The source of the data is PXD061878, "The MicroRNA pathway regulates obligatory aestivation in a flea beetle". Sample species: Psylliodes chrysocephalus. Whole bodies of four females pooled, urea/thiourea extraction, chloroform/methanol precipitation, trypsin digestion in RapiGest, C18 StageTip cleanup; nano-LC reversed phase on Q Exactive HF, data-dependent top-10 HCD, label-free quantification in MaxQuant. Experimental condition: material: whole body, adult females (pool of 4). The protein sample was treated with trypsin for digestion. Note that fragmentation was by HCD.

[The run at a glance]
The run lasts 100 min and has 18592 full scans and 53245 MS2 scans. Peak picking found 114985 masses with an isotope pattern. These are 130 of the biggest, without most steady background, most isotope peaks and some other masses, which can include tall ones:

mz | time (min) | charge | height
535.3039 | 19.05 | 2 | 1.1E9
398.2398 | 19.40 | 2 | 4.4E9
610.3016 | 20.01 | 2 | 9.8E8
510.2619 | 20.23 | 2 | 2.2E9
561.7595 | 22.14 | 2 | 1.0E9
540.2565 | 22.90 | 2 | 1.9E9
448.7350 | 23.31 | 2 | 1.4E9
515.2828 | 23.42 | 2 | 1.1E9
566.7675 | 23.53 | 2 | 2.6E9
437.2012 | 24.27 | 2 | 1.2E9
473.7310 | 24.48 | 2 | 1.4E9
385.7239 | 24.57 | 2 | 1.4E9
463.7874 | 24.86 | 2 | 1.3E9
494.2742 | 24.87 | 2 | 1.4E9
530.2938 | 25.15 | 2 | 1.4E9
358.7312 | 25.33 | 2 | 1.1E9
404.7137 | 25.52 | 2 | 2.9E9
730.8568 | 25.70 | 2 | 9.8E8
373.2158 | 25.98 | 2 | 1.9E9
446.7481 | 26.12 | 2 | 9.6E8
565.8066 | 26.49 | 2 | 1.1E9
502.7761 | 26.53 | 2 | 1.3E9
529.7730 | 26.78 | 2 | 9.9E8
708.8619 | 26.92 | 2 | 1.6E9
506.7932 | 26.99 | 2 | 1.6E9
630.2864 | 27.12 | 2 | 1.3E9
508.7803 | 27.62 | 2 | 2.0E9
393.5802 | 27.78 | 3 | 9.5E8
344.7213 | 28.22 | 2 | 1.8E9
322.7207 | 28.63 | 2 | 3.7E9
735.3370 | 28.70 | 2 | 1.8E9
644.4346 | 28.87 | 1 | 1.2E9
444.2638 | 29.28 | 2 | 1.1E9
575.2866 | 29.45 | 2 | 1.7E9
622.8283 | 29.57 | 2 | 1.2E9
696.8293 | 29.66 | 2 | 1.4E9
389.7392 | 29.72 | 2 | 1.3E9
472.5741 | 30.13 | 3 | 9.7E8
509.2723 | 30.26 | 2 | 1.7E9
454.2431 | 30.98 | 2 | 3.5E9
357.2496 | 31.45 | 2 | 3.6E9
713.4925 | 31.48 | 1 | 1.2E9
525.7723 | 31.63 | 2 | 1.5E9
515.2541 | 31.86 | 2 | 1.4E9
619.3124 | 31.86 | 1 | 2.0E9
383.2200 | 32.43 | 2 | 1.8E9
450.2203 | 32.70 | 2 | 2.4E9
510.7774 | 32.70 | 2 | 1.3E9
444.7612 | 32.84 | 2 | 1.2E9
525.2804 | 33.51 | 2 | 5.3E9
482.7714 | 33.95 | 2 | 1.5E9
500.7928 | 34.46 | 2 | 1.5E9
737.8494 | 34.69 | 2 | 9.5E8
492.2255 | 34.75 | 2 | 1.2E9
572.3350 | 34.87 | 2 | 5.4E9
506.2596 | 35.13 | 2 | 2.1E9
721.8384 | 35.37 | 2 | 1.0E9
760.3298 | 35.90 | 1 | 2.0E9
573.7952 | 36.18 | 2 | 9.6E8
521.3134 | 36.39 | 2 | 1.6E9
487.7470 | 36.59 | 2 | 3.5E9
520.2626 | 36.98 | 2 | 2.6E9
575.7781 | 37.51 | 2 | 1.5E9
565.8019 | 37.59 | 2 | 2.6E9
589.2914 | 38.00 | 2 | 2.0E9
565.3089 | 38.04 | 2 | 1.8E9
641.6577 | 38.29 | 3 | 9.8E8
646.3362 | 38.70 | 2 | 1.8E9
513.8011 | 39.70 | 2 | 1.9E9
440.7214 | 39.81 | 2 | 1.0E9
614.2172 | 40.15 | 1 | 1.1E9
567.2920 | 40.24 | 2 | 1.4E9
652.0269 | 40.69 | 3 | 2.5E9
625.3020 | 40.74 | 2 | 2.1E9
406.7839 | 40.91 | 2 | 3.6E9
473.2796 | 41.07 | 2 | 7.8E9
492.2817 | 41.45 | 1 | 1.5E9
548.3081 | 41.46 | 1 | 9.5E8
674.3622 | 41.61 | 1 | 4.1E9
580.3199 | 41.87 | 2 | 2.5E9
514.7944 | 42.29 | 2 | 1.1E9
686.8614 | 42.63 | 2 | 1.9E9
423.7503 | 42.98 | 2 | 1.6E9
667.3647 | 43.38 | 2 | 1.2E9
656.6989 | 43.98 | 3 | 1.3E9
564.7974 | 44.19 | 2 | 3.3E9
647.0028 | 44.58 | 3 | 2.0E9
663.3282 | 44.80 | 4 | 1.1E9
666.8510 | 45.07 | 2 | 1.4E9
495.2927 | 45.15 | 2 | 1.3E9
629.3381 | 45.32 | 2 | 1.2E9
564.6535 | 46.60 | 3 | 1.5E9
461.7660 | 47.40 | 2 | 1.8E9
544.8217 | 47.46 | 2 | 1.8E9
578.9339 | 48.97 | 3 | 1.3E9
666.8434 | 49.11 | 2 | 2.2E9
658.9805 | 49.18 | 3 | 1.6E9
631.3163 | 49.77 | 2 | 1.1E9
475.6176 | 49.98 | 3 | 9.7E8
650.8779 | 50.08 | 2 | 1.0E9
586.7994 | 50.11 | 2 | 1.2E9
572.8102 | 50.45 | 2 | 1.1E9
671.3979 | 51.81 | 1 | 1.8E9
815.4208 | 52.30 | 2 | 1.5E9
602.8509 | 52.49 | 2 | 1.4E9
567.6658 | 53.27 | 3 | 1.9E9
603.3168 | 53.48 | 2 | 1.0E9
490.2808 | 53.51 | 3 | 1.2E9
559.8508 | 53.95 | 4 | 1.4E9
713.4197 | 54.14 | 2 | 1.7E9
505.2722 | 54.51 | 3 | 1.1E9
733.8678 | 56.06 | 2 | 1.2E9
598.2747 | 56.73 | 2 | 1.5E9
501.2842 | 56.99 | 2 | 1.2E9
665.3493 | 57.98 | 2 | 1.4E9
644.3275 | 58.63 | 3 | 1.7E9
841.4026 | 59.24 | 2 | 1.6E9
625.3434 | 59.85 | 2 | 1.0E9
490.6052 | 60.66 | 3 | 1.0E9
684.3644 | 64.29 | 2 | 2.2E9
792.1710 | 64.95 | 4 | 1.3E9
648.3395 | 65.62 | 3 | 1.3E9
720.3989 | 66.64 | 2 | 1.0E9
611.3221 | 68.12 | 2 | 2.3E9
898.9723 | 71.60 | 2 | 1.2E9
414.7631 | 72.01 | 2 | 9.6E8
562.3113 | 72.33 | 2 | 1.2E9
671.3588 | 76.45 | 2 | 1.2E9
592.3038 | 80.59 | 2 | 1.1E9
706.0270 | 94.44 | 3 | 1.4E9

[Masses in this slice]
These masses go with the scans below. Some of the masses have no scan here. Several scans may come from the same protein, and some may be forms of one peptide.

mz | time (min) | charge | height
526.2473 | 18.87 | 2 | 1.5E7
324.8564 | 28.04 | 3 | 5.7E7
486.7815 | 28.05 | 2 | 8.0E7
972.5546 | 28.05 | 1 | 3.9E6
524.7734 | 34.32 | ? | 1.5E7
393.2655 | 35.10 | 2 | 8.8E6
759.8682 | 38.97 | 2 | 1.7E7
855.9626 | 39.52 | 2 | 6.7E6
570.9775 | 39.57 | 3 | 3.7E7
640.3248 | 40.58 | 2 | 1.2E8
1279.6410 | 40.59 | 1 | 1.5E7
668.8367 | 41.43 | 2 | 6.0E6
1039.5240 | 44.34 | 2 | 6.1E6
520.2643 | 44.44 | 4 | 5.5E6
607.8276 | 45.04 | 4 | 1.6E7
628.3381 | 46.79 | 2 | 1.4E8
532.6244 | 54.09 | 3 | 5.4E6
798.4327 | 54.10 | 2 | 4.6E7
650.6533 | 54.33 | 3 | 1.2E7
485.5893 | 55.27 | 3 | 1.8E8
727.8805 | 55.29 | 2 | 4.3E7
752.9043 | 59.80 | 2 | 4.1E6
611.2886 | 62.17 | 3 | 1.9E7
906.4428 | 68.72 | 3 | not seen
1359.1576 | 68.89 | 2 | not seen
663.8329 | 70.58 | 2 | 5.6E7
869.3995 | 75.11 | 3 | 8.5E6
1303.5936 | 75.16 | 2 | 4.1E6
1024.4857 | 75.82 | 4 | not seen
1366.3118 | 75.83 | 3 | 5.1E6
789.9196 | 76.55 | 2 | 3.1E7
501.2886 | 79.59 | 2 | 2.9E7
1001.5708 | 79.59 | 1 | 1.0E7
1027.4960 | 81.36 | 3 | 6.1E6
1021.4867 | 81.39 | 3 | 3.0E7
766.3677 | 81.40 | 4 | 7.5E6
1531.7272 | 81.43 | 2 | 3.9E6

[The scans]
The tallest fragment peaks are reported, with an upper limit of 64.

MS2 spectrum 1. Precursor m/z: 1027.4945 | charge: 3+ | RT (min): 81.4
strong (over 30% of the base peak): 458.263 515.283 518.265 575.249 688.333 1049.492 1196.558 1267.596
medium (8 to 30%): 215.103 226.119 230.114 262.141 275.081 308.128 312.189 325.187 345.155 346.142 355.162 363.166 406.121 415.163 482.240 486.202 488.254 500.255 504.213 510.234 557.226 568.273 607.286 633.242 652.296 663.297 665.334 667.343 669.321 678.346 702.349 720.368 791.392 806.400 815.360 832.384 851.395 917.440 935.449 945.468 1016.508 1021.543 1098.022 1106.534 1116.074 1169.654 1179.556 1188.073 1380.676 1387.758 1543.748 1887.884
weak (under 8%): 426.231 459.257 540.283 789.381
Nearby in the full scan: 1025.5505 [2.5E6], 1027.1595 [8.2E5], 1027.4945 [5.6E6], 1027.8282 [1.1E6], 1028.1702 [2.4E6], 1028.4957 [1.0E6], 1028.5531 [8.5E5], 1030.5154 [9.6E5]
Explained peaks:
262.141,y2 +DK
458.263,y4 +PV
515.283,y5 +G
678.346,y6 +Y
806.400,y7 +Q
935.449,y8 +E
1049.492,y9 +N
1196.558,y10 +F
1267.596,y11 +A
1380.676,y12 +L
1543.748,y13 +Y
1887.884,y16 +TNE
215.103,b2 +DV
346.142,b3 +M
504.213,b5 +SA
575.249,b6 +A
688.333,b7 +L
851.395,b8 +Y
789.381,y7-NH3
917.440,y8-H2O
415.163,b4-H2O
486.202,b5-H2O
230.114,int(SAA)
518.265,int(LYP[Oxidation]Q)
First choice: DVMSAALYP[Oxidation]QVTNEYLAFNEQYGPVDK via the M+2 peak - fairly confident, 90%
From: Pyruvate carboxylase (PSYICH_LOCUS11609, A0A9P0CYZ9)

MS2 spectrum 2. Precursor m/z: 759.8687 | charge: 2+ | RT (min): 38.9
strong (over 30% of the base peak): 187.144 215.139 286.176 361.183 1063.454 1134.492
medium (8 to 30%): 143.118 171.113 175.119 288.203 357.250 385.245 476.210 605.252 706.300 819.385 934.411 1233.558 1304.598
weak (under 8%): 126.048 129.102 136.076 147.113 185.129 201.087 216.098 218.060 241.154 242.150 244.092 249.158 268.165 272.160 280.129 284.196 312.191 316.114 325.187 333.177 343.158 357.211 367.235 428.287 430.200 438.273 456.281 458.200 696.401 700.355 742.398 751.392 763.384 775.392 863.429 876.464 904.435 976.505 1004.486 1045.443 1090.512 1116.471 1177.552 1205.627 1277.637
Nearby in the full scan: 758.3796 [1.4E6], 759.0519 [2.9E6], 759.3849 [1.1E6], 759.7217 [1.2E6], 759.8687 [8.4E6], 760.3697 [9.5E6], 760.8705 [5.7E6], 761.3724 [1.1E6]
Explained peaks:
175.119,y1 +R
361.183,y3 +GE
476.210,y4 +N[Deamidated]
605.252,y5 +E
706.300,y6 +T
819.385,y7 +L
934.411,y8 +D
1063.454,y9 +E
1134.492,y10 +A
1233.558,y11 +V
1304.598,y12 +A
215.139,b2 +TL
286.176,b3 +A
385.245,b4 +V
456.281,b5 +A
700.355,b7 +ED
458.200,y4-H2O
1045.443,y9-H2O
1116.471,y10-H2O
268.165,b3-H2O
367.235,b4-H2O
438.273,b5-H2O
187.144,a2
357.250,a4
428.287,a5
143.118,int(AV-CO)
171.113,int(AV)
185.129,int(LA)
201.087,int(AE)
242.150,int(AVA)
284.196,int(LAV)
316.114,int(AED)
First choice: TLAVAEDLTEN[Deamidated]GER - confident, 99%
From: Pyruvate carboxylase (PSYICH_LOCUS11609, A0A9P0CYZ9)

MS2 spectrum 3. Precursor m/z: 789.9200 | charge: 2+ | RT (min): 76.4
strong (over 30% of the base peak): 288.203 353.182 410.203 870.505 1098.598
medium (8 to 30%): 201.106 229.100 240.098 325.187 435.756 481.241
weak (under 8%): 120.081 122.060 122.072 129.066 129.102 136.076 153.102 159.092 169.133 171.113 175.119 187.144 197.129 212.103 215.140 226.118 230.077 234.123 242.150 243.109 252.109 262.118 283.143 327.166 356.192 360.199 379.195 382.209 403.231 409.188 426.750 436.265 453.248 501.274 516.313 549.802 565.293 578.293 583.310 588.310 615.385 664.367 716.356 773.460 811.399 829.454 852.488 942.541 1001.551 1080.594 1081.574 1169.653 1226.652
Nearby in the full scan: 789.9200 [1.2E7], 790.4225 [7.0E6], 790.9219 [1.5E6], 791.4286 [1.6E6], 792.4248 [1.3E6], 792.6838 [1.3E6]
Explained peaks:
175.119,y1 +R
288.203,y2 +I
403.231,y3 +D
516.313,y4 +I
615.385,y5 +V
870.505,y8 +PGT
435.756,y8++
1001.551,y9 +M
501.274,y9++
1098.598,y10 +P
549.802,y10++
1226.652,y12 +GA
240.098,b2 +[Gln->pyro-Glu]-QQ
353.182,b3 +I
410.203,b4 +G
481.241,b5 +A
578.293,b6 +P
852.488,y8-H2O
426.750,y8-H2O++
1080.594,y10-H2O
1081.574,y10-NH3
212.103,a2
325.187,a3
382.209,a4
453.248,a5
129.066,int(GA)
171.113,int(IG)
201.106,int(PM-CO)
226.118,int(GAP)
229.100,int(PM)
242.150,int(QI)
583.310,int(PGTVID)
First choice: [Gln->pyro-Glu]-QQIGAPMPGTVIDIR - confident, 99%
From: Pyruvate carboxylase (PSYICH_LOCUS11609, A0A9P0CYZ9)
Likely interfering peptide: NQILNLTTDNANILLQIDNAR, 3+, precursor 789.76. Ions: b2 243.109, b3 356.192, y3 360.199, y5 588.310, y7 829.454, y8 942.541

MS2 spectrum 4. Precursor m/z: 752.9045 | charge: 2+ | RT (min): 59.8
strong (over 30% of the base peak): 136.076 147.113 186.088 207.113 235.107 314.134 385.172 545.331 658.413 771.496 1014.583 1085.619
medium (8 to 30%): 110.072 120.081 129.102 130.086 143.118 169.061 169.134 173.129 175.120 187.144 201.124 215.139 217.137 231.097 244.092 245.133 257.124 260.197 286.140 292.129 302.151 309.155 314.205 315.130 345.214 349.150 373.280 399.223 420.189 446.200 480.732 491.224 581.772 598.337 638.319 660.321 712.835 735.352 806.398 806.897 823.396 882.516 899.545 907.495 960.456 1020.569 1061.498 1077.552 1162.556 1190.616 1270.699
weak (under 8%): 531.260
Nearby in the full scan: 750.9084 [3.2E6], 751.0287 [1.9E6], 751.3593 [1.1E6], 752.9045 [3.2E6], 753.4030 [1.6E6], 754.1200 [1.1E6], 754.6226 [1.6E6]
Explained peaks:
147.113,y1 +K
260.197,y2 +I
373.280,y3 +I
545.331,y5 +GD
658.413,y6 +L
771.496,y7 +L
1014.583,y9 +N[Deamidated]Q
1085.619,y10 +A
1270.699,y12 +GQ
235.107,b2 +AY
292.129,b3 +G
420.189,b4 +Q
491.224,b5 +A
129.102,y1-H2O
130.086,y1-NH3
598.337,y11-H2O++
207.113,a2
186.088,int(GQ)
244.092,int(N[Deamidated]Q)
257.124,int(GQA)
286.140,int(LGD)
315.130,int(QAN[Deamidated])
349.150,int(YGQ)
399.223,int(LLGD)
136.076,Imm-Y
First choice: AYGQAN[Deamidated]QLLGDIIK - fairly confident, 95%
From: Pyruvate carboxylase (PSYICH_LOCUS11609, A0A9P0CYZ9)

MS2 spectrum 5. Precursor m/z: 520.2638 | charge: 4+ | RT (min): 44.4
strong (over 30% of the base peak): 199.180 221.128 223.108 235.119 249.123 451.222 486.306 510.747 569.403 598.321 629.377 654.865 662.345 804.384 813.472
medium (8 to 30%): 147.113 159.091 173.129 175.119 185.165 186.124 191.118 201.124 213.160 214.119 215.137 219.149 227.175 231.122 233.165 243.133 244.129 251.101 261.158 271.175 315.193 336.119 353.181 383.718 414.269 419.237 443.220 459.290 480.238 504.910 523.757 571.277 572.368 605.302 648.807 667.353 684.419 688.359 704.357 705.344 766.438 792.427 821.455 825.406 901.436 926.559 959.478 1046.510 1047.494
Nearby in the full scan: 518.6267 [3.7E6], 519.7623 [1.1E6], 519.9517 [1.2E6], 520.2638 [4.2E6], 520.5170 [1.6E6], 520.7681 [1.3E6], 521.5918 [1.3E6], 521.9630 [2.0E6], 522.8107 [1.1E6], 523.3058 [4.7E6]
Explained peaks:
147.113,y1 +K
486.306,y4 +PNK
688.359,y6 +SD
959.478,y9 +GDV
480.238,y9++
1046.510,y10 +S
523.757,y10++
605.302,y11++ +Y
648.807,y12++ +S
705.344,y13++ +I
598.321,b7
443.220,y8-NH3++
First choice: AGGIVEAAISYSGDVSDPNKK - fairly confident, 90%
From: Pyruvate carboxylase (PSYICH_LOCUS11609, A0A9P0CYZ9)

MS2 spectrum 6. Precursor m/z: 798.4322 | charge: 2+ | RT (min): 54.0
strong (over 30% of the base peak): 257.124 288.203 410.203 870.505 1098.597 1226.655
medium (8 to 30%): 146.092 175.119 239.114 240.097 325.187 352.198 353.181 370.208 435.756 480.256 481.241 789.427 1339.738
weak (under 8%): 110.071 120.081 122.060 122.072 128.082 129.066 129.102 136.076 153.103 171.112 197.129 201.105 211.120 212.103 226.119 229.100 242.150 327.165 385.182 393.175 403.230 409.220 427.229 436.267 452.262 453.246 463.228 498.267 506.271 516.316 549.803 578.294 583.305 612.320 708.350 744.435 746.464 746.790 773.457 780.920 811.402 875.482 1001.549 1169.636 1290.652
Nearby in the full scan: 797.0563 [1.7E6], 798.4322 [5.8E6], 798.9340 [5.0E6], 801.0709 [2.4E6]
Compared with scan 3, this peptide measures about 17.02 Da heavier. The peaks in common include that scan's y3, y4, y8, y8++, y9, y10, y10++ and y12. Shifted by that mass: that scan's b2 to 257.124, b3 to 370.208, b4 to 427.229, b5 to 498.267.
Explained peaks:
175.119,y1 +R
288.203,y2 +I
403.230,y3 +D
516.316,y4 +I
773.457,y7 +GTV
870.505,y8 +P
435.756,y8++
1001.549,y9 +M
1098.597,y10 +P
549.803,y10++
1169.636,y11 +A
1226.655,y12 +G
1339.738,y13 +I
257.124,b2 +QQ
370.208,b3 +I
427.229,b4 +G
498.267,b5 +A
239.114,b2-H2O
240.097,b2-NH3
352.198,b3-H2O
353.181,b3-NH3
409.220,b4-H2O
410.203,b4-NH3
480.256,b5-H2O
481.241,b5-NH3
578.294,b6-NH3
708.350,b7-H2O
1290.652,b13-H2O
789.427,precursor-H2O++
129.066,int(GA)
171.112,int(IG)
201.105,int(PM-CO)
226.119,int(GAP)
229.100,int(PM)
242.150,int(QI)
583.305,int(PGTVID)
First choice: QQIGAPMPGTVIDIR - confident, 99%
From: Pyruvate carboxylase (PSYICH_LOCUS11609, A0A9P0CYZ9)

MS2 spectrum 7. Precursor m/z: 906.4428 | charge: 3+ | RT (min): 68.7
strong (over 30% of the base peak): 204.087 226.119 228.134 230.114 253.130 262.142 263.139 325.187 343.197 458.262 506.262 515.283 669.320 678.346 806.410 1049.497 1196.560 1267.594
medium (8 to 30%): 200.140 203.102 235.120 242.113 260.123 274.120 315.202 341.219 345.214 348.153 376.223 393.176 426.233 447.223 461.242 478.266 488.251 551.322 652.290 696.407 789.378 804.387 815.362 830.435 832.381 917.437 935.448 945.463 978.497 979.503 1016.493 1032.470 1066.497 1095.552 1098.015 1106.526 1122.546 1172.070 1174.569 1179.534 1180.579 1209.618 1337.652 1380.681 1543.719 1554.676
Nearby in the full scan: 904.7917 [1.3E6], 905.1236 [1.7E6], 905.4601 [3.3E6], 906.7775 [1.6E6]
Explained peaks:
262.142,y2 +DK
458.262,y4 +PV
515.283,y5 +G
678.346,y6 +Y
806.410,y7 +Q
935.448,y8 +E
1049.497,y9 +N
1196.560,y10 +F
1267.594,y11 +A
1380.681,y12 +L
1106.526,y19++
230.114,b3 +SAA
343.197,b4 +L
506.262,b5 +Y
830.435,b8 +PQV
1174.569,b11 +TNE
1337.652,b12 +Y
789.378,y7-NH3
917.437,y8-H2O
1032.470,y9-NH3
1179.534,y10-NH3
1098.015,y19-NH3++
325.187,b4-H2O
488.251,b5-H2O
315.202,a4
478.266,a5
200.140,int(QV-CO)
226.119,int(PQ)
228.134,int(QV)
426.233,int(PQVT)
669.320,int(PQVTNE)
First choice: SAALYPQVTNEYLAFNEQYGPVDK - confident, 99%
From: Pyruvate carboxylase (PSYICH_LOCUS11609, A0A9P0CYZ9)

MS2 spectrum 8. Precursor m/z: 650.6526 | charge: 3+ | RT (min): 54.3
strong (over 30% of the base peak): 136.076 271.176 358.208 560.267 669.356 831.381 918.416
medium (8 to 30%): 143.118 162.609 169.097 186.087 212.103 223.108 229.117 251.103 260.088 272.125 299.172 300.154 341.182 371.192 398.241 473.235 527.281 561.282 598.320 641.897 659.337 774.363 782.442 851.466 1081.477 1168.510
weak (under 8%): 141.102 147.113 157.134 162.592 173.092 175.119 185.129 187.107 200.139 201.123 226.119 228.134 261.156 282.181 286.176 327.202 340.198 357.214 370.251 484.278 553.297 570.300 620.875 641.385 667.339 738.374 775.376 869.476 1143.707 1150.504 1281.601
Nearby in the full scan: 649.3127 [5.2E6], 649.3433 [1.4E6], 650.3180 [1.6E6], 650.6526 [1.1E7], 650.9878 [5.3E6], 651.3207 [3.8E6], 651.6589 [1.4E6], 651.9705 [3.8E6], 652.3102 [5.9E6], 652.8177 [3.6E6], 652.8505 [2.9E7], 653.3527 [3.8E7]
Against scan 5, the neutral mass is about 128.09 Da lighter. Recurring here: that scan's b7 and y1. Shifted by that mass: scan 5's y4 to 358.208 (y3 here), y6 to 560.267 (y5 here), y9 to 831.381 (y8 here), y10 to 918.416 (y9 here).
Explained peaks:
147.113,y1 +K
261.156,y2 +N
358.208,y3 +P
473.235,y4 +D
560.267,y5 +S
659.337,y6 +V
774.363,y7 +D
831.381,y8 +G
918.416,y9 +S
1081.477,y10 +Y
1168.510,y11 +S
1281.601,y12 +I
186.087,b3 +AGG
299.172,b4 +I
398.241,b5 +V
527.281,b6 +E
598.320,b7 +A
669.356,b8 +A
782.442,b9 +I
869.476,b10 +S
340.198,y3-H2O
341.182,y3-NH3
272.125,y5-NH3++
1150.504,y11-H2O
851.466,b10-H2O
271.176,a4
157.134,int(AI-CO)
169.097,int(VS-H2O)
185.129,int(AI)
187.107,int(VS)
201.123,int(IS)
212.103,int(PN)
223.108,int(SY-CO)
228.134,int(GGI)
229.117,int(VE)
251.103,int(SY)
260.088,int(SGD)
300.154,int(VEA)
327.202,int(GGIV)
371.192,int(VEAA)
136.076,Imm-Y
First choice: AGGIVEAAISYSGDVSDPNK - confident, 99%
From: Pyruvate carboxylase (PSYICH_LOCUS11609, A0A9P0CYZ9)

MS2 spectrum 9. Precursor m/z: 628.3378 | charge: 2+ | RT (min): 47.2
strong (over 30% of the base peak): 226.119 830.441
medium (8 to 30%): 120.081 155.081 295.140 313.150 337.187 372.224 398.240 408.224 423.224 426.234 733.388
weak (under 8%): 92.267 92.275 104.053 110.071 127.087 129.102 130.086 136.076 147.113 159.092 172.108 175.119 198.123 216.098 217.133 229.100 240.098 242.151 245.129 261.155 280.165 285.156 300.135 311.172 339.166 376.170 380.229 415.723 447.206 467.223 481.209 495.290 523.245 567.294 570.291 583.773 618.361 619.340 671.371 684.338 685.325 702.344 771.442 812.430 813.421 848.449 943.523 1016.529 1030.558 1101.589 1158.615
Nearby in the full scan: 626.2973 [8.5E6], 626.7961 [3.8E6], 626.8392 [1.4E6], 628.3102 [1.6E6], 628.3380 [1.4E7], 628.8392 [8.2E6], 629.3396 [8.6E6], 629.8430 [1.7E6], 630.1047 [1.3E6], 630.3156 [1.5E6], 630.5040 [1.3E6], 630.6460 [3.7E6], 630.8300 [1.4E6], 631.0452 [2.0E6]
Explained peaks:
147.113,y1 +K
261.155,y2 +N
408.224,y3 +F
733.388,y6 +PLD
830.441,y7 +P
415.723,y7++
943.523,y8 +L
1030.558,y9 +S
1101.589,y10 +A
1158.615,y11 +G
155.081,b2 +PG
226.119,b3 +A
313.150,b4 +S
426.234,b5 +L
848.449,b9
129.102,y1-H2O
130.086,y1-NH3
812.430,y7-H2O
813.421,y7-NH3
295.140,b4-H2O
127.087,a2
198.123,a3
285.156,a4
398.240,a5
216.098,int(GAS)
423.224,int(PPLD)
570.291,int(PPLDF)
684.338,int(PPLDFN)
120.081,Imm-F
First choice: PGASLPPLDFNK - confident, 99%
From: Pyruvate carboxylase (PSYICH_LOCUS11609, A0A9P0CYZ9)

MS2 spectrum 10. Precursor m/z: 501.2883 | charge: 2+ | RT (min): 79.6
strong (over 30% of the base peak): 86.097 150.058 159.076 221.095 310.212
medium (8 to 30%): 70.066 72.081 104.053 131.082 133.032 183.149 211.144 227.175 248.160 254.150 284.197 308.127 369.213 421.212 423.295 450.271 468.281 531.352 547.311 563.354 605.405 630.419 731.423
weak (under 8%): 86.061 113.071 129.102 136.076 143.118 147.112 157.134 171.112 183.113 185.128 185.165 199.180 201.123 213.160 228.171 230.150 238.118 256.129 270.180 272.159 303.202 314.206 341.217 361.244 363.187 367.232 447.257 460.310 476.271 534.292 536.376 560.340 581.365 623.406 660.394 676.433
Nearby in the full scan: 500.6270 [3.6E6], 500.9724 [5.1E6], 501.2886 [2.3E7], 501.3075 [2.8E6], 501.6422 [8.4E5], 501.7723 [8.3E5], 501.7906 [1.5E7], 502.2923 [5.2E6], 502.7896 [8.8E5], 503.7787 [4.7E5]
Explained peaks:
150.058,y1 +M
221.095,y2 +A
308.127,y3 +S
421.212,y4 +L
534.292,y5 +I
159.076,b2 +GT
256.129,b3 +P
369.213,b4 +L
468.281,b5 +V
581.365,b6 +I
238.118,b3-H2O
450.271,b5-H2O
563.354,b6-H2O
676.433,b7-H2O
131.082,a2
341.217,a4
183.113,int(LS-H2O)
183.149,int(PL-CO)
185.165,int(LV-CO)
199.180,int(IL-CO)
201.123,int(LS)
211.144,int(PL)
213.160,int(LV)
227.175,int(IL)
254.150,int(LSA-H2O)
272.159,int(LSA)
310.212,int(PLV)
314.206,int(ILS)
423.295,int(PLVI)
536.376,int(PLVIL)
70.066,Imm-P
72.081,Imm-V
86.097,Imm-L/I
104.053,Imm-M
First choice: GTPLVILSAM - confident, 99%
From: Pyruvate carboxylase (PSYICH_LOCUS11609, A0A9P0CYZ9)

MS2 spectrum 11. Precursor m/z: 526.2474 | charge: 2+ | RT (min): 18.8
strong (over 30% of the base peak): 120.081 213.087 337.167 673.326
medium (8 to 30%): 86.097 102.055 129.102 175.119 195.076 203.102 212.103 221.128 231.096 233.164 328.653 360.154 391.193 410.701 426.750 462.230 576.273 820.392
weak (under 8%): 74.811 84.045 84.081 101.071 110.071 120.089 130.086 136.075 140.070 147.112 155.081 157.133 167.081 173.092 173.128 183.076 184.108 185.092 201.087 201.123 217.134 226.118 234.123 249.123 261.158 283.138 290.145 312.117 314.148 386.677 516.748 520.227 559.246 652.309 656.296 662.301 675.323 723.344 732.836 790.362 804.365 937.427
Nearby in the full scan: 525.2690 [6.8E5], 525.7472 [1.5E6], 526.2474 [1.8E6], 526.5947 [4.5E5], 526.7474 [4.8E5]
Explained peaks:
175.119,y1 +R
290.145,y2 +D
391.193,y3 +T
462.230,y4 +A
576.273,y5 +N
673.326,y6 +P
337.167,y6++
820.392,y7 +F
410.701,y7++
231.096,b2 +ET
559.246,y5-NH3
656.296,y6-NH3
328.653,y6-NH3++
213.087,b2-H2O
360.154,b3-H2O
102.055,a1
203.102,a2
155.081,int(AT-H2O)
173.092,int(AT)
184.108,int(PN-CO)
212.103,int(PN)
221.128,int(TF-CO)
249.123,int(TF)
283.138,int(PNA)
84.045,Imm-E-H2O
120.081,Imm-F
First choice: ETFPNATDR via the M+1 peak - confident, 99%
From: Pyruvate carboxylase (PSYICH_LOCUS11609, A0A9P0CYZ9)

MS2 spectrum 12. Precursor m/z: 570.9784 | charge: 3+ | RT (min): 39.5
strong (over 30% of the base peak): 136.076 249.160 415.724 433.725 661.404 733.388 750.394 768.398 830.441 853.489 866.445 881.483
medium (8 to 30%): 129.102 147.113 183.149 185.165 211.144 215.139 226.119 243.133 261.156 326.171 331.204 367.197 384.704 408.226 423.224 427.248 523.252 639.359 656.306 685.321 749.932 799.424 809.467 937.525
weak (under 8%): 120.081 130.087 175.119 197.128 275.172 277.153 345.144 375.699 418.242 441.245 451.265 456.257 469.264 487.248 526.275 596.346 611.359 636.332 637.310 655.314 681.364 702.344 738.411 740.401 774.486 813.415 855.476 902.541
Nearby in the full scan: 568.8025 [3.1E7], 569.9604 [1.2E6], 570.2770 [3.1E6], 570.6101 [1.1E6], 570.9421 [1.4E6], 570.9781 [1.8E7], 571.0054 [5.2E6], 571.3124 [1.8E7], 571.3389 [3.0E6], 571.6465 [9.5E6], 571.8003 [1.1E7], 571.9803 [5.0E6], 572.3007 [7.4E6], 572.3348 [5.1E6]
Against scan 9, the neutral mass is about 455.25 Da heavier. Shared peaks include scan 9's y1, y2, y3, y6, y7 and y7++. Shifted by that mass: that scan's b3 to 681.364 (b7 here), b4 to 768.398 (b8 here), b5 to 881.483 (b9 here).
Explained peaks:
147.113,y1 +K
261.156,y2 +N
408.226,y3 +F
523.252,y4 +D
636.332,y5 +L
733.388,y6 +P
367.197,y6++
830.441,y7 +P
415.724,y7++
799.424,y15++
243.133,b2 +IE
456.257,b4 +GR
681.364,b7 +PGA
768.398,b8 +S
384.704,b8++
881.483,b9 +L
441.245,b9++
129.102,y1-H2O
130.087,y1-NH3
813.415,y7-NH3
750.394,b8-H2O
375.699,b8-H2O++
215.139,a2
740.401,a8
853.489,a9
183.149,int(LP-CO)
211.144,int(LP)
226.119,int(PGA)
326.171,int(PLD)
423.224,int(PPLD)
120.081,Imm-F
First choice: IEGRPGASLPPLDFNK - confident, 99%
From: Pyruvate carboxylase (PSYICH_LOCUS11609, A0A9P0CYZ9)
Likely interfering peptide: VLSRPNAAQLPIIYR, 3+, precursor 571.01. Ions: y1 175.119, y3 451.265, y5 661.404, y6 774.486, b8 809.467, y7 902.541, b9 937.525

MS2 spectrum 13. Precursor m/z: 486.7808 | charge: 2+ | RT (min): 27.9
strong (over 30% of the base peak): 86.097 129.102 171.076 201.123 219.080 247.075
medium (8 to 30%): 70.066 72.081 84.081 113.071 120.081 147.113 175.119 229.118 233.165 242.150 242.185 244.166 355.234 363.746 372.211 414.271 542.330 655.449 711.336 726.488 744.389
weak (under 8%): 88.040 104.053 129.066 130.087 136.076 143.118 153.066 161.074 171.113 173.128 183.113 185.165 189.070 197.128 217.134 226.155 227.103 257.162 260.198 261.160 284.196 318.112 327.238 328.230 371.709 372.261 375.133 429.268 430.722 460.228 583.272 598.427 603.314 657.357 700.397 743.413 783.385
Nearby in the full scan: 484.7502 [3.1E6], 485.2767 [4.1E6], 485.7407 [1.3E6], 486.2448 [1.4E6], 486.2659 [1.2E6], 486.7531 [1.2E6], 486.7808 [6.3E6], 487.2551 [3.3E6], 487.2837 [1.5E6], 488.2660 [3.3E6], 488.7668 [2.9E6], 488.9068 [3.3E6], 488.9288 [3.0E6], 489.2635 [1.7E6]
Explained peaks:
147.113,y1 +K
244.166,y2 +P
372.261,y3 +K
598.427,y5 +LL
655.449,y6 +G
328.230,y6++
726.488,y7 +A
363.746,y7++
429.268,y8++ +M
247.075,b2 +DM
318.112,b3 +A
375.133,b4 +G
129.102,y1-H2O
130.087,y1-NH3
226.155,y2-H2O
355.234,y3-NH3
88.040,a1
219.080,a2
129.066,int(AG)
143.118,int(GL-CO)
171.113,int(GL)
242.150,int(AGL)
242.185,int(LK)
284.196,int(GLL)
70.066,Imm-P
84.081,Imm-K-NH3
86.097,Imm-L/I
104.053,Imm-M
First choice: DMAGLLKPK - confident, 99%
From: Pyruvate carboxylase (PSYICH_LOCUS11609, A0A9P0CYZ9)

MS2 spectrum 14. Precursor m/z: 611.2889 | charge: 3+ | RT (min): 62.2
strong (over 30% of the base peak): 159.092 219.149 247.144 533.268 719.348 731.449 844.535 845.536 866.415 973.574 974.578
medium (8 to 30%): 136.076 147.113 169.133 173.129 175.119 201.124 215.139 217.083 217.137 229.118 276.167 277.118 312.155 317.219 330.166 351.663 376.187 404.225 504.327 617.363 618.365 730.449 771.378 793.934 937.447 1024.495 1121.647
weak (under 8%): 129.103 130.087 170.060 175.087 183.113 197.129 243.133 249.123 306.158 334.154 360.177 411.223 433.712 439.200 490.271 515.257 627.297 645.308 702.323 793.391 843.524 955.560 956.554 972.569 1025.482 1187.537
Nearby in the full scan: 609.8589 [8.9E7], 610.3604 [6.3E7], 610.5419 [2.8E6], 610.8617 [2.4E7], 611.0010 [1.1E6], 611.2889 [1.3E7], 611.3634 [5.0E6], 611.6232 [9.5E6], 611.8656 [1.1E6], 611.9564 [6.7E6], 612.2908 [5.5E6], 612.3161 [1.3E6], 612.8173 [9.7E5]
Explained peaks:
175.119,y1 +R
276.167,y2 +T
404.225,y3 +Q
533.268,y4 +E
719.348,y5 +W
360.177,y5++
866.415,y6 +F
433.712,y6++
937.447,y7 +A
229.118,b2 +LD
330.166,b3 +T
645.308,b6 +VSE
515.257,y4-H2O
351.663,y5-NH3++
312.155,b3-H2O
411.223,b4-H2O
627.297,b6-H2O
201.124,a2
136.076,Imm-Y
159.092,Imm-W
First choice: LDTVSEYSAFWEQTR - confident, 99%
From: Pyruvate carboxylase (PSYICH_LOCUS11609, A0A9P0CYZ9)
Likely interfering peptide: VFEILNSVGIK, 2+, precursor 609.86. Ions: y1 147.113, b2 247.144, y3 317.219, b3 376.187, y6 617.363, y7 730.449, y9 972.569

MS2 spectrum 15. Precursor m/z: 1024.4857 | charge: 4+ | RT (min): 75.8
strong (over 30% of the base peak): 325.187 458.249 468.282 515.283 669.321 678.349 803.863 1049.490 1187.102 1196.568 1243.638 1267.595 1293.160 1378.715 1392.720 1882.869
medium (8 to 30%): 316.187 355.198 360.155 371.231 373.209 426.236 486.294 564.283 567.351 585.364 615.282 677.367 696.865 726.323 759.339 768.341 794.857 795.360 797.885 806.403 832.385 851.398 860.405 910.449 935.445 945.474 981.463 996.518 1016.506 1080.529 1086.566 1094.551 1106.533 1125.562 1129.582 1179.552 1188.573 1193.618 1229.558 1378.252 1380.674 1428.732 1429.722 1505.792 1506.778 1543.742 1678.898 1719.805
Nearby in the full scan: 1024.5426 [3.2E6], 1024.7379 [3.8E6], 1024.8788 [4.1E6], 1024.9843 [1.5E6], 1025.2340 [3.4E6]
Explained peaks:
515.283,y5
678.349,y6 +Y
806.403,y7 +Q
935.445,y8 +E
1049.490,y9 +N
1196.568,y10 +F
1267.595,y11 +A
1380.674,y12 +L
1543.742,y13 +Y
1106.533,y19++
768.341,b14++
803.863,b15++ +A
1719.805,b16 +L
860.405,b16++
1882.869,b17 +Y
360.155,b3-H2O
615.282,b11-NH3++
759.339,b14-H2O++
794.857,b15-H2O++
851.398,b16-H2O++
981.463,b18-H2O++
325.187,int(PQV)
426.236,int(PQVT)
669.321,int(PQVTNE)
795.360,b15-H2O++ iso1
First choice: ETFPNATDRDVMSAALYPQVTNEYLAFNEQYGPVDK via the M+1 peak - fairly confident, 90%
From: Pyruvate carboxylase (PSYICH_LOCUS11609, A0A9P0CYZ9)

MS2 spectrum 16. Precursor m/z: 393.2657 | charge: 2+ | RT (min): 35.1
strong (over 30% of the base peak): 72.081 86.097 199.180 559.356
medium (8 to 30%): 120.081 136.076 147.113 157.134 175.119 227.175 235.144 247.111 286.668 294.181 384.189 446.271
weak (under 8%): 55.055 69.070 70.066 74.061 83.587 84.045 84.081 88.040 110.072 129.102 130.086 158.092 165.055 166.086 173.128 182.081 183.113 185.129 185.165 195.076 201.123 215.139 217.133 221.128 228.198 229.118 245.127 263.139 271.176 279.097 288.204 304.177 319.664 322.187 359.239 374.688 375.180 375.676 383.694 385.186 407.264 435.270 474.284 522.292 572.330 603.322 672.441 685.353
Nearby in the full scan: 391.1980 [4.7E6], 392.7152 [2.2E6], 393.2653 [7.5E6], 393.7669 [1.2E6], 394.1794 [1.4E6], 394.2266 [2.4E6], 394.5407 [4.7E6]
Explained peaks:
175.119,y1 +R
288.204,y2 +L
359.239,y3 +A
446.271,y4 +S
559.356,y5 +I
672.441,y6 +L
227.175,b2 +IL
158.092,y1-NH3
271.176,y2-NH3
199.180,a2
157.134,int(AL-CO)
173.128,int(IS-CO)
183.113,int(IS-H2O)
185.129,int(AL)
201.123,int(IS)
86.097,Imm-L/I
First choice: ILISALR - confident, 98%
From: Pyruvate carboxylase (PSYICH_LOCUS11609, A0A9P0CYZ9)

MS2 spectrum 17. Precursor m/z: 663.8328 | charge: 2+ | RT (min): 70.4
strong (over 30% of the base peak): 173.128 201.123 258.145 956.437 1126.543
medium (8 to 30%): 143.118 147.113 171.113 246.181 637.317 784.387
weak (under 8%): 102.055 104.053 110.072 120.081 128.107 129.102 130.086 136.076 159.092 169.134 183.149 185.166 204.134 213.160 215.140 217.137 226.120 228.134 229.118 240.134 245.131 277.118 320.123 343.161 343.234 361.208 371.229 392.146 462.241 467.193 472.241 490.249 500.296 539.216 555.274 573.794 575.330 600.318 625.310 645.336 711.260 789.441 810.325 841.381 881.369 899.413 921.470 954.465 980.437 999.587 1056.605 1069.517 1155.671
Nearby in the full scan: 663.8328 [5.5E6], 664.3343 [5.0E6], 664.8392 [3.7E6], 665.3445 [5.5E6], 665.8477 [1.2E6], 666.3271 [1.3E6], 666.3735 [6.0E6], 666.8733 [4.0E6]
Explained peaks:
147.113,y1 +K
246.181,y2 +V
361.208,y3 +D
490.249,y4 +E
637.317,y5 +F
784.387,y6 +F
899.413,y7 +D
956.437,y8 +G
1069.517,y9 +L
1126.543,y10 +G
201.123,b2 +SL
258.145,b3 +G
371.229,b4 +L
129.102,y1-H2O
130.086,y1-NH3
472.241,y4-H2O
240.134,b3-H2O
173.128,a2
343.234,a4
143.118,int(LG-CO)
171.113,int(LG)
228.134,int(GLG)
277.118,int(FE)
320.123,int(GDF)
343.161,int(GLGD)
392.146,int(FED)
467.193,int(GDFF)
539.216,int(DFFE)
102.055,Imm-E
120.081,Imm-F
First choice: SLGLGDFFEDVK - confident, 99%
From: Pyruvate carboxylase (PSYICH_LOCUS11609, A0A9P0CYZ9)

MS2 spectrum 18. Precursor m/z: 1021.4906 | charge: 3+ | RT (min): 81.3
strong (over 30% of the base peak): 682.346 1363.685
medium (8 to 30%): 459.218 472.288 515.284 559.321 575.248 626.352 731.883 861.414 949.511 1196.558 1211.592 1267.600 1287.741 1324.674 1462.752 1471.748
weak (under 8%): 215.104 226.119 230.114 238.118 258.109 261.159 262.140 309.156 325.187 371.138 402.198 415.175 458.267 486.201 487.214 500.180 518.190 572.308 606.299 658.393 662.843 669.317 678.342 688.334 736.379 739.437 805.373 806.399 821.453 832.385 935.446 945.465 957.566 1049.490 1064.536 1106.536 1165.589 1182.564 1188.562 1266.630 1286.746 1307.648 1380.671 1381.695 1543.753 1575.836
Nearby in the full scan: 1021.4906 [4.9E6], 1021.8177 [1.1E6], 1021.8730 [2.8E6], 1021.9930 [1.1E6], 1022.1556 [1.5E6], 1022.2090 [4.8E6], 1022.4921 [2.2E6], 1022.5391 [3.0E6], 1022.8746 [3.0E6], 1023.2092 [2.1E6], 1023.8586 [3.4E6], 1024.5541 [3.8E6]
Relative to scan 7, this peptide measures about 345.14 Da heavier. Recurring here: that scan's y6, y7, y8, y9, y10, y11, y12 and y19++. Moved by the same mass: that scan's b3 to 575.248 (b6 here), b4 to 688.334 (b7 here).
Explained peaks:
262.140,y2 +DK
458.267,y4 +PV
515.284,y5 +G
678.342,y6 +Y
806.399,y7 +Q
935.446,y8 +E
1049.490,y9 +N
1196.558,y10 +F
1267.600,y11 +A
1380.671,y12 +L
1543.753,y13 +Y
1106.536,y19++
215.104,b2 +DV
575.248,b6
688.334,b7 +L
459.218,y8-H2O++
486.201,b5-H2O
230.114,int(SAA)
325.187,int(PQV)
669.317,int(PQVTNE)
First choice: DVMSAALYPQVTNEYLAFNEQYGPVDK - confident, 99%
From: Pyruvate carboxylase (PSYICH_LOCUS11609, A0A9P0CYZ9)

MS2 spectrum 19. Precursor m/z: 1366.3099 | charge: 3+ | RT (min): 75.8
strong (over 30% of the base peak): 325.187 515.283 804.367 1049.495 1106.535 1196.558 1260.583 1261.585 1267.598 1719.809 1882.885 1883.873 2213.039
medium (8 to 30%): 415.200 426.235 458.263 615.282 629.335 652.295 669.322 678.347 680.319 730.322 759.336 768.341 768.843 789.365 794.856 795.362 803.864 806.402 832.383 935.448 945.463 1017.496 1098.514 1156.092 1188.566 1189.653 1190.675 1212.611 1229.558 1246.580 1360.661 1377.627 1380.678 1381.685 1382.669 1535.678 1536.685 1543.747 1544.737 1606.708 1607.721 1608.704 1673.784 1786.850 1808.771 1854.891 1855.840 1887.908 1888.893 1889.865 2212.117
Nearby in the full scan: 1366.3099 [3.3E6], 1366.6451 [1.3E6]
Explained peaks:
458.263,y4
515.283,y5 +G
678.347,y6 +Y
806.402,y7 +Q
935.448,y8 +E
1049.495,y9 +N
1196.558,y10 +F
1267.598,y11 +A
1380.678,y12 +L
1543.747,y13 +Y
1786.850,y15 +NE
1887.908,y16 +T
1106.535,y19++ +PQV
1246.580,b11
1377.627,b12 +M
1535.678,b14 +SA
768.341,b14++
1606.708,b15 +A
803.864,b15++
1719.809,b16 +L
1882.885,b17 +Y
789.365,y7-NH3
1229.558,b11-NH3
615.282,b11-NH3++
759.336,b14-H2O++
794.856,b15-H2O++
795.362,b15-NH3++
325.187,int(PQV)
426.235,int(PQVT)
669.322,int(PQVTNE)
768.843,b14++ iso1
804.367,b15++ iso1
1381.685,y12 iso1
1536.685,b14 iso1
1544.737,y13 iso1
1607.721,b15 iso1
1883.873,b17 iso1
First choice: ETFPNATDRDVMSAALYPQVTNEYLAFNEQYGPVDK via the M+3 peak - fairly confident, 85%; alternatively ETFPNATDRDVMSAALYPQVTN[Deamidated]EYLAFNEQYGPVDK via the M+2 peak - doubtful, 5%
Deamidation and a 13C precursor both add about 1 Da.
From: Pyruvate carboxylase (PSYICH_LOCUS11609, A0A9P0CYZ9)

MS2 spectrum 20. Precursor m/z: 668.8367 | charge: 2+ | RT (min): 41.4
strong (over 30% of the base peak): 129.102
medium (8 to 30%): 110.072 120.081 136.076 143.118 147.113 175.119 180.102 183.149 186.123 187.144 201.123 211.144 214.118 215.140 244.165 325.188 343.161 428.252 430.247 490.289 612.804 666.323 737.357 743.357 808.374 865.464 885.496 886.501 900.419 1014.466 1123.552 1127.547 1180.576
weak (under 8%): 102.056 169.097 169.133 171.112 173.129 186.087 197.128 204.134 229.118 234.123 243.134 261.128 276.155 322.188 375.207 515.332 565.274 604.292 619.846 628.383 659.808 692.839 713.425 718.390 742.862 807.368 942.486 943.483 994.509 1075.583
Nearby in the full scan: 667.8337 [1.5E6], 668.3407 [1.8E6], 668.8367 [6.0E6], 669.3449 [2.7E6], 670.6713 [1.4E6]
Explained peaks:
147.113,y1 +K
276.155,y2 +E
490.289,y4 +TI
865.464,y7 +FEV
994.509,y8 +E
1123.552,y9 +E
1180.576,y10 +G
214.118,b2 +[Carbamidomethyl]-VG
343.161,b3 +E
129.102,a1
186.123,a2
102.056,Imm-E
120.081,Imm-F
First choice: [Carbamidomethyl]-VGEEFEVTIEK - fairly confident, 85%; alternatively other - doubtful, 15%
From: Pyruvate carboxylase (PSYICH_LOCUS11609, A0A9P0CYZ9)

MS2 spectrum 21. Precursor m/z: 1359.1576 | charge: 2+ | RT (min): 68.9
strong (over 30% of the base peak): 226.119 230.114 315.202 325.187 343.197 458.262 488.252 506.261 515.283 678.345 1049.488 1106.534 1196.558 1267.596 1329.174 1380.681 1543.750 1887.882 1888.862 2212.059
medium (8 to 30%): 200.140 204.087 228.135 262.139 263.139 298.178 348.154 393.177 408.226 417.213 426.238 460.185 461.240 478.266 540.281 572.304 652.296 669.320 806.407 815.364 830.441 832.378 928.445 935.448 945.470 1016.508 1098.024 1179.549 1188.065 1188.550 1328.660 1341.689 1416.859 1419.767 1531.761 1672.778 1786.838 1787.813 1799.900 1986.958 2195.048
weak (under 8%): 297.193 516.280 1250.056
The same neutral mass as scan 7, in a different charge state and at about the same time. Recurring here: that scan's y6, y7, y8, y9, y10, y11, y12 and y19++.
Explained peaks:
262.139,y2 +DK
458.262,y4 +PV
515.283,y5 +G
678.345,y6 +Y
806.407,y7 +Q
935.448,y8 +E
1049.488,y9 +N
1196.558,y10 +F
1267.596,y11 +A
1380.681,y12 +L
1543.750,y13 +Y
1672.778,y14 +E
1786.838,y15 +N
1887.882,y16 +T
1986.958,y17 +V
2212.059,y19 +PQ
1106.534,y19++
1188.065,y20++ +Y
230.114,b3 +SAA
343.197,b4 +L
506.261,b5 +Y
830.441,b8 +PQV
2195.048,y19-NH3
1098.024,y19-NH3++
325.187,b4-H2O
488.252,b5-H2O
315.202,a4
478.266,a5
200.140,int(QV-CO)
226.119,int(PQ)
228.135,int(QV)
417.213,int(YGPV)
426.238,int(PQVT)
540.281,int(PQVTN)
669.320,int(PQVTNE)
First choice: SAALYPQVTNEYLAFNEQYGPVDK - confident, 99%
From: Pyruvate carboxylase (PSYICH_LOCUS11609, A0A9P0CYZ9)

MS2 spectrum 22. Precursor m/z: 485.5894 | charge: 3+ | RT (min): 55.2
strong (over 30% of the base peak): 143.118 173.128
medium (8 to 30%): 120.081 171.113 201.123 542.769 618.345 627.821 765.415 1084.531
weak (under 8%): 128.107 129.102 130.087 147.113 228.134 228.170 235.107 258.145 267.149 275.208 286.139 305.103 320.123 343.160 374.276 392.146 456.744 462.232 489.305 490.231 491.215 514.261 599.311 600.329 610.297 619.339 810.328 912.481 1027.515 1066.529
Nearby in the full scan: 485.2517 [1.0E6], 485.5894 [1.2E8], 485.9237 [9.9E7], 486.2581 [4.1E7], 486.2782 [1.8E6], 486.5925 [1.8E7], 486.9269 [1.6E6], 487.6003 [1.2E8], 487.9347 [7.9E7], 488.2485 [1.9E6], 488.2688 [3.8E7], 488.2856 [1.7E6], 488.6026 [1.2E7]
Relative to scan 17, the neutral mass is about 128.10 Da heavier. Shared peaks include scan 17's b2, b3 and y1. Moved by the same mass: that scan's y2 to 374.276 (y3 here), y3 to 489.305 (y4 here), y4 to 618.345 (y5 here), y5 to 765.415 (y6 here), y6 to 912.481 (y7 here).
Explained peaks:
147.113,y1 +K
275.208,y2 +K
374.276,y3 +V
489.305,y4 +D
618.345,y5 +E
765.415,y6 +F
912.481,y7 +F
456.744,y7++
1027.515,y8 +D
514.261,y8++
1084.531,y9 +G
542.769,y9++
599.311,y10++ +L
627.821,y11++ +G
201.123,b2 +SL
258.145,b3 +G
129.102,y1-H2O
130.087,y1-NH3
600.329,y5-H2O
1066.529,y9-H2O
173.128,a2
143.118,int(LG-CO)
171.113,int(LG)
228.134,int(GLG)
228.170,int(VK)
286.139,int(LGD)
320.123,int(GDF)
343.160,int(GLGD)
392.146,int(FED)
491.215,int(FEDV)
120.081,Imm-F
First choice: SLGLGDFFEDVKK - confident, 99%
From: Pyruvate carboxylase (PSYICH_LOCUS11609, A0A9P0CYZ9)

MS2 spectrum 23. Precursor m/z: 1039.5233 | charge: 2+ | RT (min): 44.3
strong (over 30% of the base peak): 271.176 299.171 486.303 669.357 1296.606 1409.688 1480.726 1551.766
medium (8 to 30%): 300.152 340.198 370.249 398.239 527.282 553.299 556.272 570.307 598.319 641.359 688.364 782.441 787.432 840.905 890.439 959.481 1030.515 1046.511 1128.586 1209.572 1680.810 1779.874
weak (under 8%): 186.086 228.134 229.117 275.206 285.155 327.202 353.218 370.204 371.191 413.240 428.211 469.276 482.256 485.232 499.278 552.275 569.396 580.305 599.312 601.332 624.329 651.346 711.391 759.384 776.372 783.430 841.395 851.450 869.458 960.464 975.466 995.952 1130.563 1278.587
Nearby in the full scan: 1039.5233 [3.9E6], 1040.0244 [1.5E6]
The same neutral mass as scan 5, in a different charge state and at about the same time. Shared peaks include scan 5's b7, y4, y6, y9 and y10.
Explained peaks:
275.206,y2 +KK
486.303,y4 +PN
601.332,y5 +D
688.364,y6 +S
787.432,y7 +V
959.481,y9 +GD
1046.511,y10 +S
1209.572,y11 +Y
1296.606,y12 +S
1409.688,y13 +I
1480.726,y14 +A
1551.766,y15 +A
1680.810,y16 +E
840.905,y16++
1779.874,y17 +V
890.439,y17++
186.086,b3 +AGG
299.171,b4 +I
398.239,b5 +V
527.282,b6 +E
598.319,b7 +A
669.357,b8 +A
782.441,b9 +I
469.276,y4-NH3
1278.587,y12-H2O
580.305,b7-H2O
651.346,b8-H2O
271.176,a4
641.359,a8
1030.515,precursor-H2O++
228.134,int(GGI)
229.117,int(VE)
327.202,int(GGIV)
340.198,int(PNK)
371.191,int(VEAA)
413.240,int(IVEA)
First choice: AGGIVEAAISYSGDVSDPNKK - confident, 99%
From: Pyruvate carboxylase (PSYICH_LOCUS11609, A0A9P0CYZ9)

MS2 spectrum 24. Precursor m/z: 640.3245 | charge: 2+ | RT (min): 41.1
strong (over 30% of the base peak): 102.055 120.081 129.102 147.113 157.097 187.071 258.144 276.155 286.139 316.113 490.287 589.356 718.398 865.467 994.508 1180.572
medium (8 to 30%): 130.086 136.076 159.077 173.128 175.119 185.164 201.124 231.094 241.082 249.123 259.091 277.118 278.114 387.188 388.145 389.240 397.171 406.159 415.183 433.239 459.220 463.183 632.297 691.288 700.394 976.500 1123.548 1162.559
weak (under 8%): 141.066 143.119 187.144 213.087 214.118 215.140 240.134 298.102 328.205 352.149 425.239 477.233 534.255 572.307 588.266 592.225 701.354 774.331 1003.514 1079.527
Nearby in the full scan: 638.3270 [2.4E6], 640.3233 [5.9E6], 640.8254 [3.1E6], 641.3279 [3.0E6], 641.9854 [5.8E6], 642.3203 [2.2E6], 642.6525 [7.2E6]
Compared with scan 20, this peptide measures about 57.02 Da lighter. Recurring here: scan 20's y1, y2, y4, y7, y8, y9 and y10. Shifted by that mass: that scan's b2 to 157.097, b3 to 286.139.
Explained peaks:
147.113,y1 +K
276.155,y2 +E
389.240,y3 +I
490.287,y4 +T
589.356,y5 +V
718.398,y6 +E
865.467,y7 +F
433.239,y7++
994.508,y8 +E
1123.548,y9 +E
1180.572,y10 +G
157.097,b2 +VG
286.139,b3 +E
415.183,b4 +E
691.288,b6 +FE
130.086,y1-NH3
700.394,y6-H2O
976.500,y8-H2O
1162.559,y10-H2O
397.171,b4-H2O
129.102,a2
258.144,a3
387.188,a4
159.077,int(GE-CO)
173.128,int(VT-CO)
187.071,int(GE)
187.144,int(TI-CO)
201.124,int(VT)
215.140,int(TI)
241.082,int(EE-H2O)
249.123,int(EF-CO)
259.091,int(EE)
277.118,int(EF)
298.102,int(GEE-H2O)
316.113,int(GEE)
406.159,int(EEF)
463.183,int(GEEF)
477.233,int(FEVT)
102.055,Imm-E
120.081,Imm-F
First choice: VGEEFEVTIEK - confident, 99%
From: Pyruvate carboxylase (PSYICH_LOCUS11609, A0A9P0CYZ9)

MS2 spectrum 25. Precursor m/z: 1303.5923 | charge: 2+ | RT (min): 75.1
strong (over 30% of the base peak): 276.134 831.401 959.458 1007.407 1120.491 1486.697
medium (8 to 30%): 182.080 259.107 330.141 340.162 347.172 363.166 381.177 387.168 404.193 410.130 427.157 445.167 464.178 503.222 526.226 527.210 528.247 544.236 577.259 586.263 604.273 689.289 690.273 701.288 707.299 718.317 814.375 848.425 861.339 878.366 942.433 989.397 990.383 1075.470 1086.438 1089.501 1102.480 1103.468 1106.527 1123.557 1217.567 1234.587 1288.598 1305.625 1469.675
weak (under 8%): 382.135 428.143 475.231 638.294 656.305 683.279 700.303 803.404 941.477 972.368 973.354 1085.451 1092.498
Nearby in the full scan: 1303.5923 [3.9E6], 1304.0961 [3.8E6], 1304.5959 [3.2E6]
Explained peaks:
182.080,y1 +Y
381.177,y3 +QA
528.247,y4 +F
656.305,y5 +Q
1486.697,y13
259.107,b3 +SGN
330.141,b4 +A
445.167,b5 +D
544.236,b6 +V
707.299,b7 +Y
878.366,b9 +GN
1007.407,b10 +E
1120.491,b11 +I
363.166,y3-H2O
1469.675,y13-NH3
427.157,b5-H2O
428.143,b5-NH3
526.226,b6-H2O
527.210,b6-NH3
689.289,b7-H2O
690.273,b7-NH3
861.339,b9-NH3
989.397,b10-H2O
990.383,b10-NH3
1102.480,b11-H2O
1103.468,b11-NH3
1092.498,a11
276.134,int(QF)
340.162,int(PGGQ)
347.172,int(FQA)
404.193,int(QFQ)
464.178,int(YGNE)
475.231,int(QFQA)
503.222,int(PGGQY)
604.273,int(PGGQYT)
First choice: SGNADVYGNEIPGGQYTNLQFQAY - confident, 99%
From: Pyruvate carboxylase (PSYICH_LOCUS11609, A0A9P0CYZ9)

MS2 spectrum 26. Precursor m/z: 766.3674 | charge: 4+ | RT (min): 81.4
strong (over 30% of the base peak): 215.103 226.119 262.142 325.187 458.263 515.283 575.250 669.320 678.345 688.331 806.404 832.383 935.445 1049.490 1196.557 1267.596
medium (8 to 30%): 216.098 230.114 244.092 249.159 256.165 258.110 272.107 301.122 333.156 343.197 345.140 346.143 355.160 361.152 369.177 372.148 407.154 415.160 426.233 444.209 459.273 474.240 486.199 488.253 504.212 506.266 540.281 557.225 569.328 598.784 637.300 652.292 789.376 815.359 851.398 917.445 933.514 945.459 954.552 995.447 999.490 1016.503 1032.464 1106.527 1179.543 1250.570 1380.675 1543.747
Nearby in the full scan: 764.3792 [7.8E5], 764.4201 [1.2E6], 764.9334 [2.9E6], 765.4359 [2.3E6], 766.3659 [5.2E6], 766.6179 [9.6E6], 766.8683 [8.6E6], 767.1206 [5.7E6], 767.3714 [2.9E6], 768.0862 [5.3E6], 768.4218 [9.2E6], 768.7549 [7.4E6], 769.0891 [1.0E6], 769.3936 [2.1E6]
The same neutral mass as scan 18, at another charge and at about the same time. Recurring here: that scan's y7, y8, y9, y10, y11, y12, y13 and y19++.
Explained peaks:
262.142,y2 +DK
458.263,y4 +PV
515.283,y5 +G
678.345,y6 +Y
806.404,y7 +Q
935.445,y8 +E
1049.490,y9 +N
1196.557,y10 +F
598.784,y10++
1267.596,y11 +A
1380.675,y12 +L
1543.747,y13 +Y
1106.527,y19++
215.103,b2 +DV
346.143,b3 +M
504.212,b5 +SA
575.250,b6 +A
688.331,b7 +L
851.398,b8 +Y
343.197,y3-H2O
789.376,y7-NH3
917.445,y8-H2O
1032.464,y9-NH3
1250.570,y11-NH3
415.160,b4-H2O
486.199,b5-H2O
216.098,int(TN)
226.119,int(PQ)
230.114,int(SAA)
244.092,int(NE)
256.165,int(AAL)
258.110,int(EQ)
325.187,int(PQV)
333.156,int(AFN)
345.140,int(TNE)
361.152,int(MSAA)
369.177,int(GPVD)
407.154,int(NEY)
426.233,int(PQVT)
444.209,int(VTNE)
488.253,int(YPQV)
540.281,int(PQVTN)
669.320,int(PQVTNE)
First choice: DVMSAALYPQVTNEYLAFNEQYGPVDK - confident, 99%
From: Pyruvate carboxylase (PSYICH_LOCUS11609, A0A9P0CYZ9)

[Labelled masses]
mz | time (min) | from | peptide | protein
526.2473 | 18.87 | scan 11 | ETFPNATDR via the M+1 peak | Pyruvate carboxylase (A0A9P0CYZ9)
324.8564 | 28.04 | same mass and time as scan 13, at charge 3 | DMAGLLKPK | Pyruvate carboxylase (A0A9P0CYZ9)
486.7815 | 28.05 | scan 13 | DMAGLLKPK | Pyruvate carboxylase (A0A9P0CYZ9)
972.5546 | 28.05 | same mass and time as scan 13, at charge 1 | DMAGLLKPK | Pyruvate carboxylase (A0A9P0CYZ9)
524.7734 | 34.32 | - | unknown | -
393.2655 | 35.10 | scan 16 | ILISALR | Pyruvate carboxylase (A0A9P0CYZ9)
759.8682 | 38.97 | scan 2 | TLAVAEDLTEN[Deamidated]GER | Pyruvate carboxylase (A0A9P0CYZ9)
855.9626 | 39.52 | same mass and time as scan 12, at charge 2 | IEGRPGASLPPLDFNK | Pyruvate carboxylase (A0A9P0CYZ9)
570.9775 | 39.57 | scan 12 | IEGRPGASLPPLDFNK | Pyruvate carboxylase (A0A9P0CYZ9)
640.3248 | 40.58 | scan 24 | VGEEFEVTIEK | Pyruvate carboxylase (A0A9P0CYZ9)
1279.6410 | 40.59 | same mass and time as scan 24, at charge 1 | VGEEFEVTIEK | Pyruvate carboxylase (A0A9P0CYZ9)
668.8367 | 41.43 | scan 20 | [Carbamidomethyl]-VGEEFEVTIEK | Pyruvate carboxylase (A0A9P0CYZ9)
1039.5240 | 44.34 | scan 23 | AGGIVEAAISYSGDVSDPNKK | Pyruvate carboxylase (A0A9P0CYZ9)
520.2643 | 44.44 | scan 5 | AGGIVEAAISYSGDVSDPNKK | Pyruvate carboxylase (A0A9P0CYZ9)
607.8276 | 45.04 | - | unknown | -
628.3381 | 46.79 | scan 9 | PGASLPPLDFNK | Pyruvate carboxylase (A0A9P0CYZ9)
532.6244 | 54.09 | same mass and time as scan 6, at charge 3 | QQIGAPMPGTVIDIR | Pyruvate carboxylase (A0A9P0CYZ9)
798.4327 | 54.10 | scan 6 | QQIGAPMPGTVIDIR | Pyruvate carboxylase (A0A9P0CYZ9)
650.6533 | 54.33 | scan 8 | AGGIVEAAISYSGDVSDPNK | Pyruvate carboxylase (A0A9P0CYZ9)
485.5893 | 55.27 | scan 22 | SLGLGDFFEDVKK | Pyruvate carboxylase (A0A9P0CYZ9)
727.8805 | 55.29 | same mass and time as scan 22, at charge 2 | SLGLGDFFEDVKK | Pyruvate carboxylase (A0A9P0CYZ9)
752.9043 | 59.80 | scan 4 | AYGQAN[Deamidated]QLLGDIIK | Pyruvate carboxylase (A0A9P0CYZ9)
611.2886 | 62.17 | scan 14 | LDTVSEYSAFWEQTR | Pyruvate carboxylase (A0A9P0CYZ9)
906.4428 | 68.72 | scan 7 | SAALYPQVTNEYLAFNEQYGPVDK | Pyruvate carboxylase (A0A9P0CYZ9)
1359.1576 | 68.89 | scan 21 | SAALYPQVTNEYLAFNEQYGPVDK | Pyruvate carboxylase (A0A9P0CYZ9)
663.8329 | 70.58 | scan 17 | SLGLGDFFEDVK | Pyruvate carboxylase (A0A9P0CYZ9)
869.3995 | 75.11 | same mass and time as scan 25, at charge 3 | SGNADVYGNEIPGGQYTNLQFQAY | Pyruvate carboxylase (A0A9P0CYZ9)
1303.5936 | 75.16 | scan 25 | SGNADVYGNEIPGGQYTNLQFQAY | Pyruvate carboxylase (A0A9P0CYZ9)
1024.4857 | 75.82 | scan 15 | ETFPNATDRDVMSAALYPQVTNEYLAFNEQYGPVDK via the M+1 peak | Pyruvate carboxylase (A0A9P0CYZ9)
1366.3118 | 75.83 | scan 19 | ETFPNATDRDVMSAALYPQVTNEYLAFNEQYGPVDK via the M+3 peak | Pyruvate carboxylase (A0A9P0CYZ9)
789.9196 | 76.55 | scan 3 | [Gln->pyro-Glu]-QQIGAPMPGTVIDIR | Pyruvate carboxylase (A0A9P0CYZ9)
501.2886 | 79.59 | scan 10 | GTPLVILSAM | Pyruvate carboxylase (A0A9P0CYZ9)
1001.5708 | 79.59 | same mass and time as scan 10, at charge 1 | GTPLVILSAM | Pyruvate carboxylase (A0A9P0CYZ9)
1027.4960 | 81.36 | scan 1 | DVMSAALYP[Oxidation]QVTNEYLAFNEQYGPVDK via the M+2 peak | Pyruvate carboxylase (A0A9P0CYZ9)
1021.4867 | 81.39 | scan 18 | DVMSAALYPQVTNEYLAFNEQYGPVDK | Pyruvate carboxylase (A0A9P0CYZ9)
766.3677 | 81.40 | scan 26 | DVMSAALYPQVTNEYLAFNEQYGPVDK | Pyruvate carboxylase (A0A9P0CYZ9)
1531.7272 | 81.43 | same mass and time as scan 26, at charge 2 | DVMSAALYPQVTNEYLAFNEQYGPVDK | Pyruvate carboxylase (A0A9P0CYZ9)

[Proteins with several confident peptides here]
- Scans 1, 2, 3, 4, 5, 6, 7, 8, 9, 10, 11, 12, 13, 14, 15, 16, 17, 18, 19, 20, 21, 22, 23, 24, 25 and 26: 19 peptides of Pyruvate carboxylase (PSYICH_LOCUS11609, A0A9P0CYZ9). These scans cover residues 702-722, 748-756, 760-766, 834-848, 862-912, 980-995, 1002-1037, 1049-1059, 1067-1080, 1116-1130 and 1140-1149 of its 1184 residues.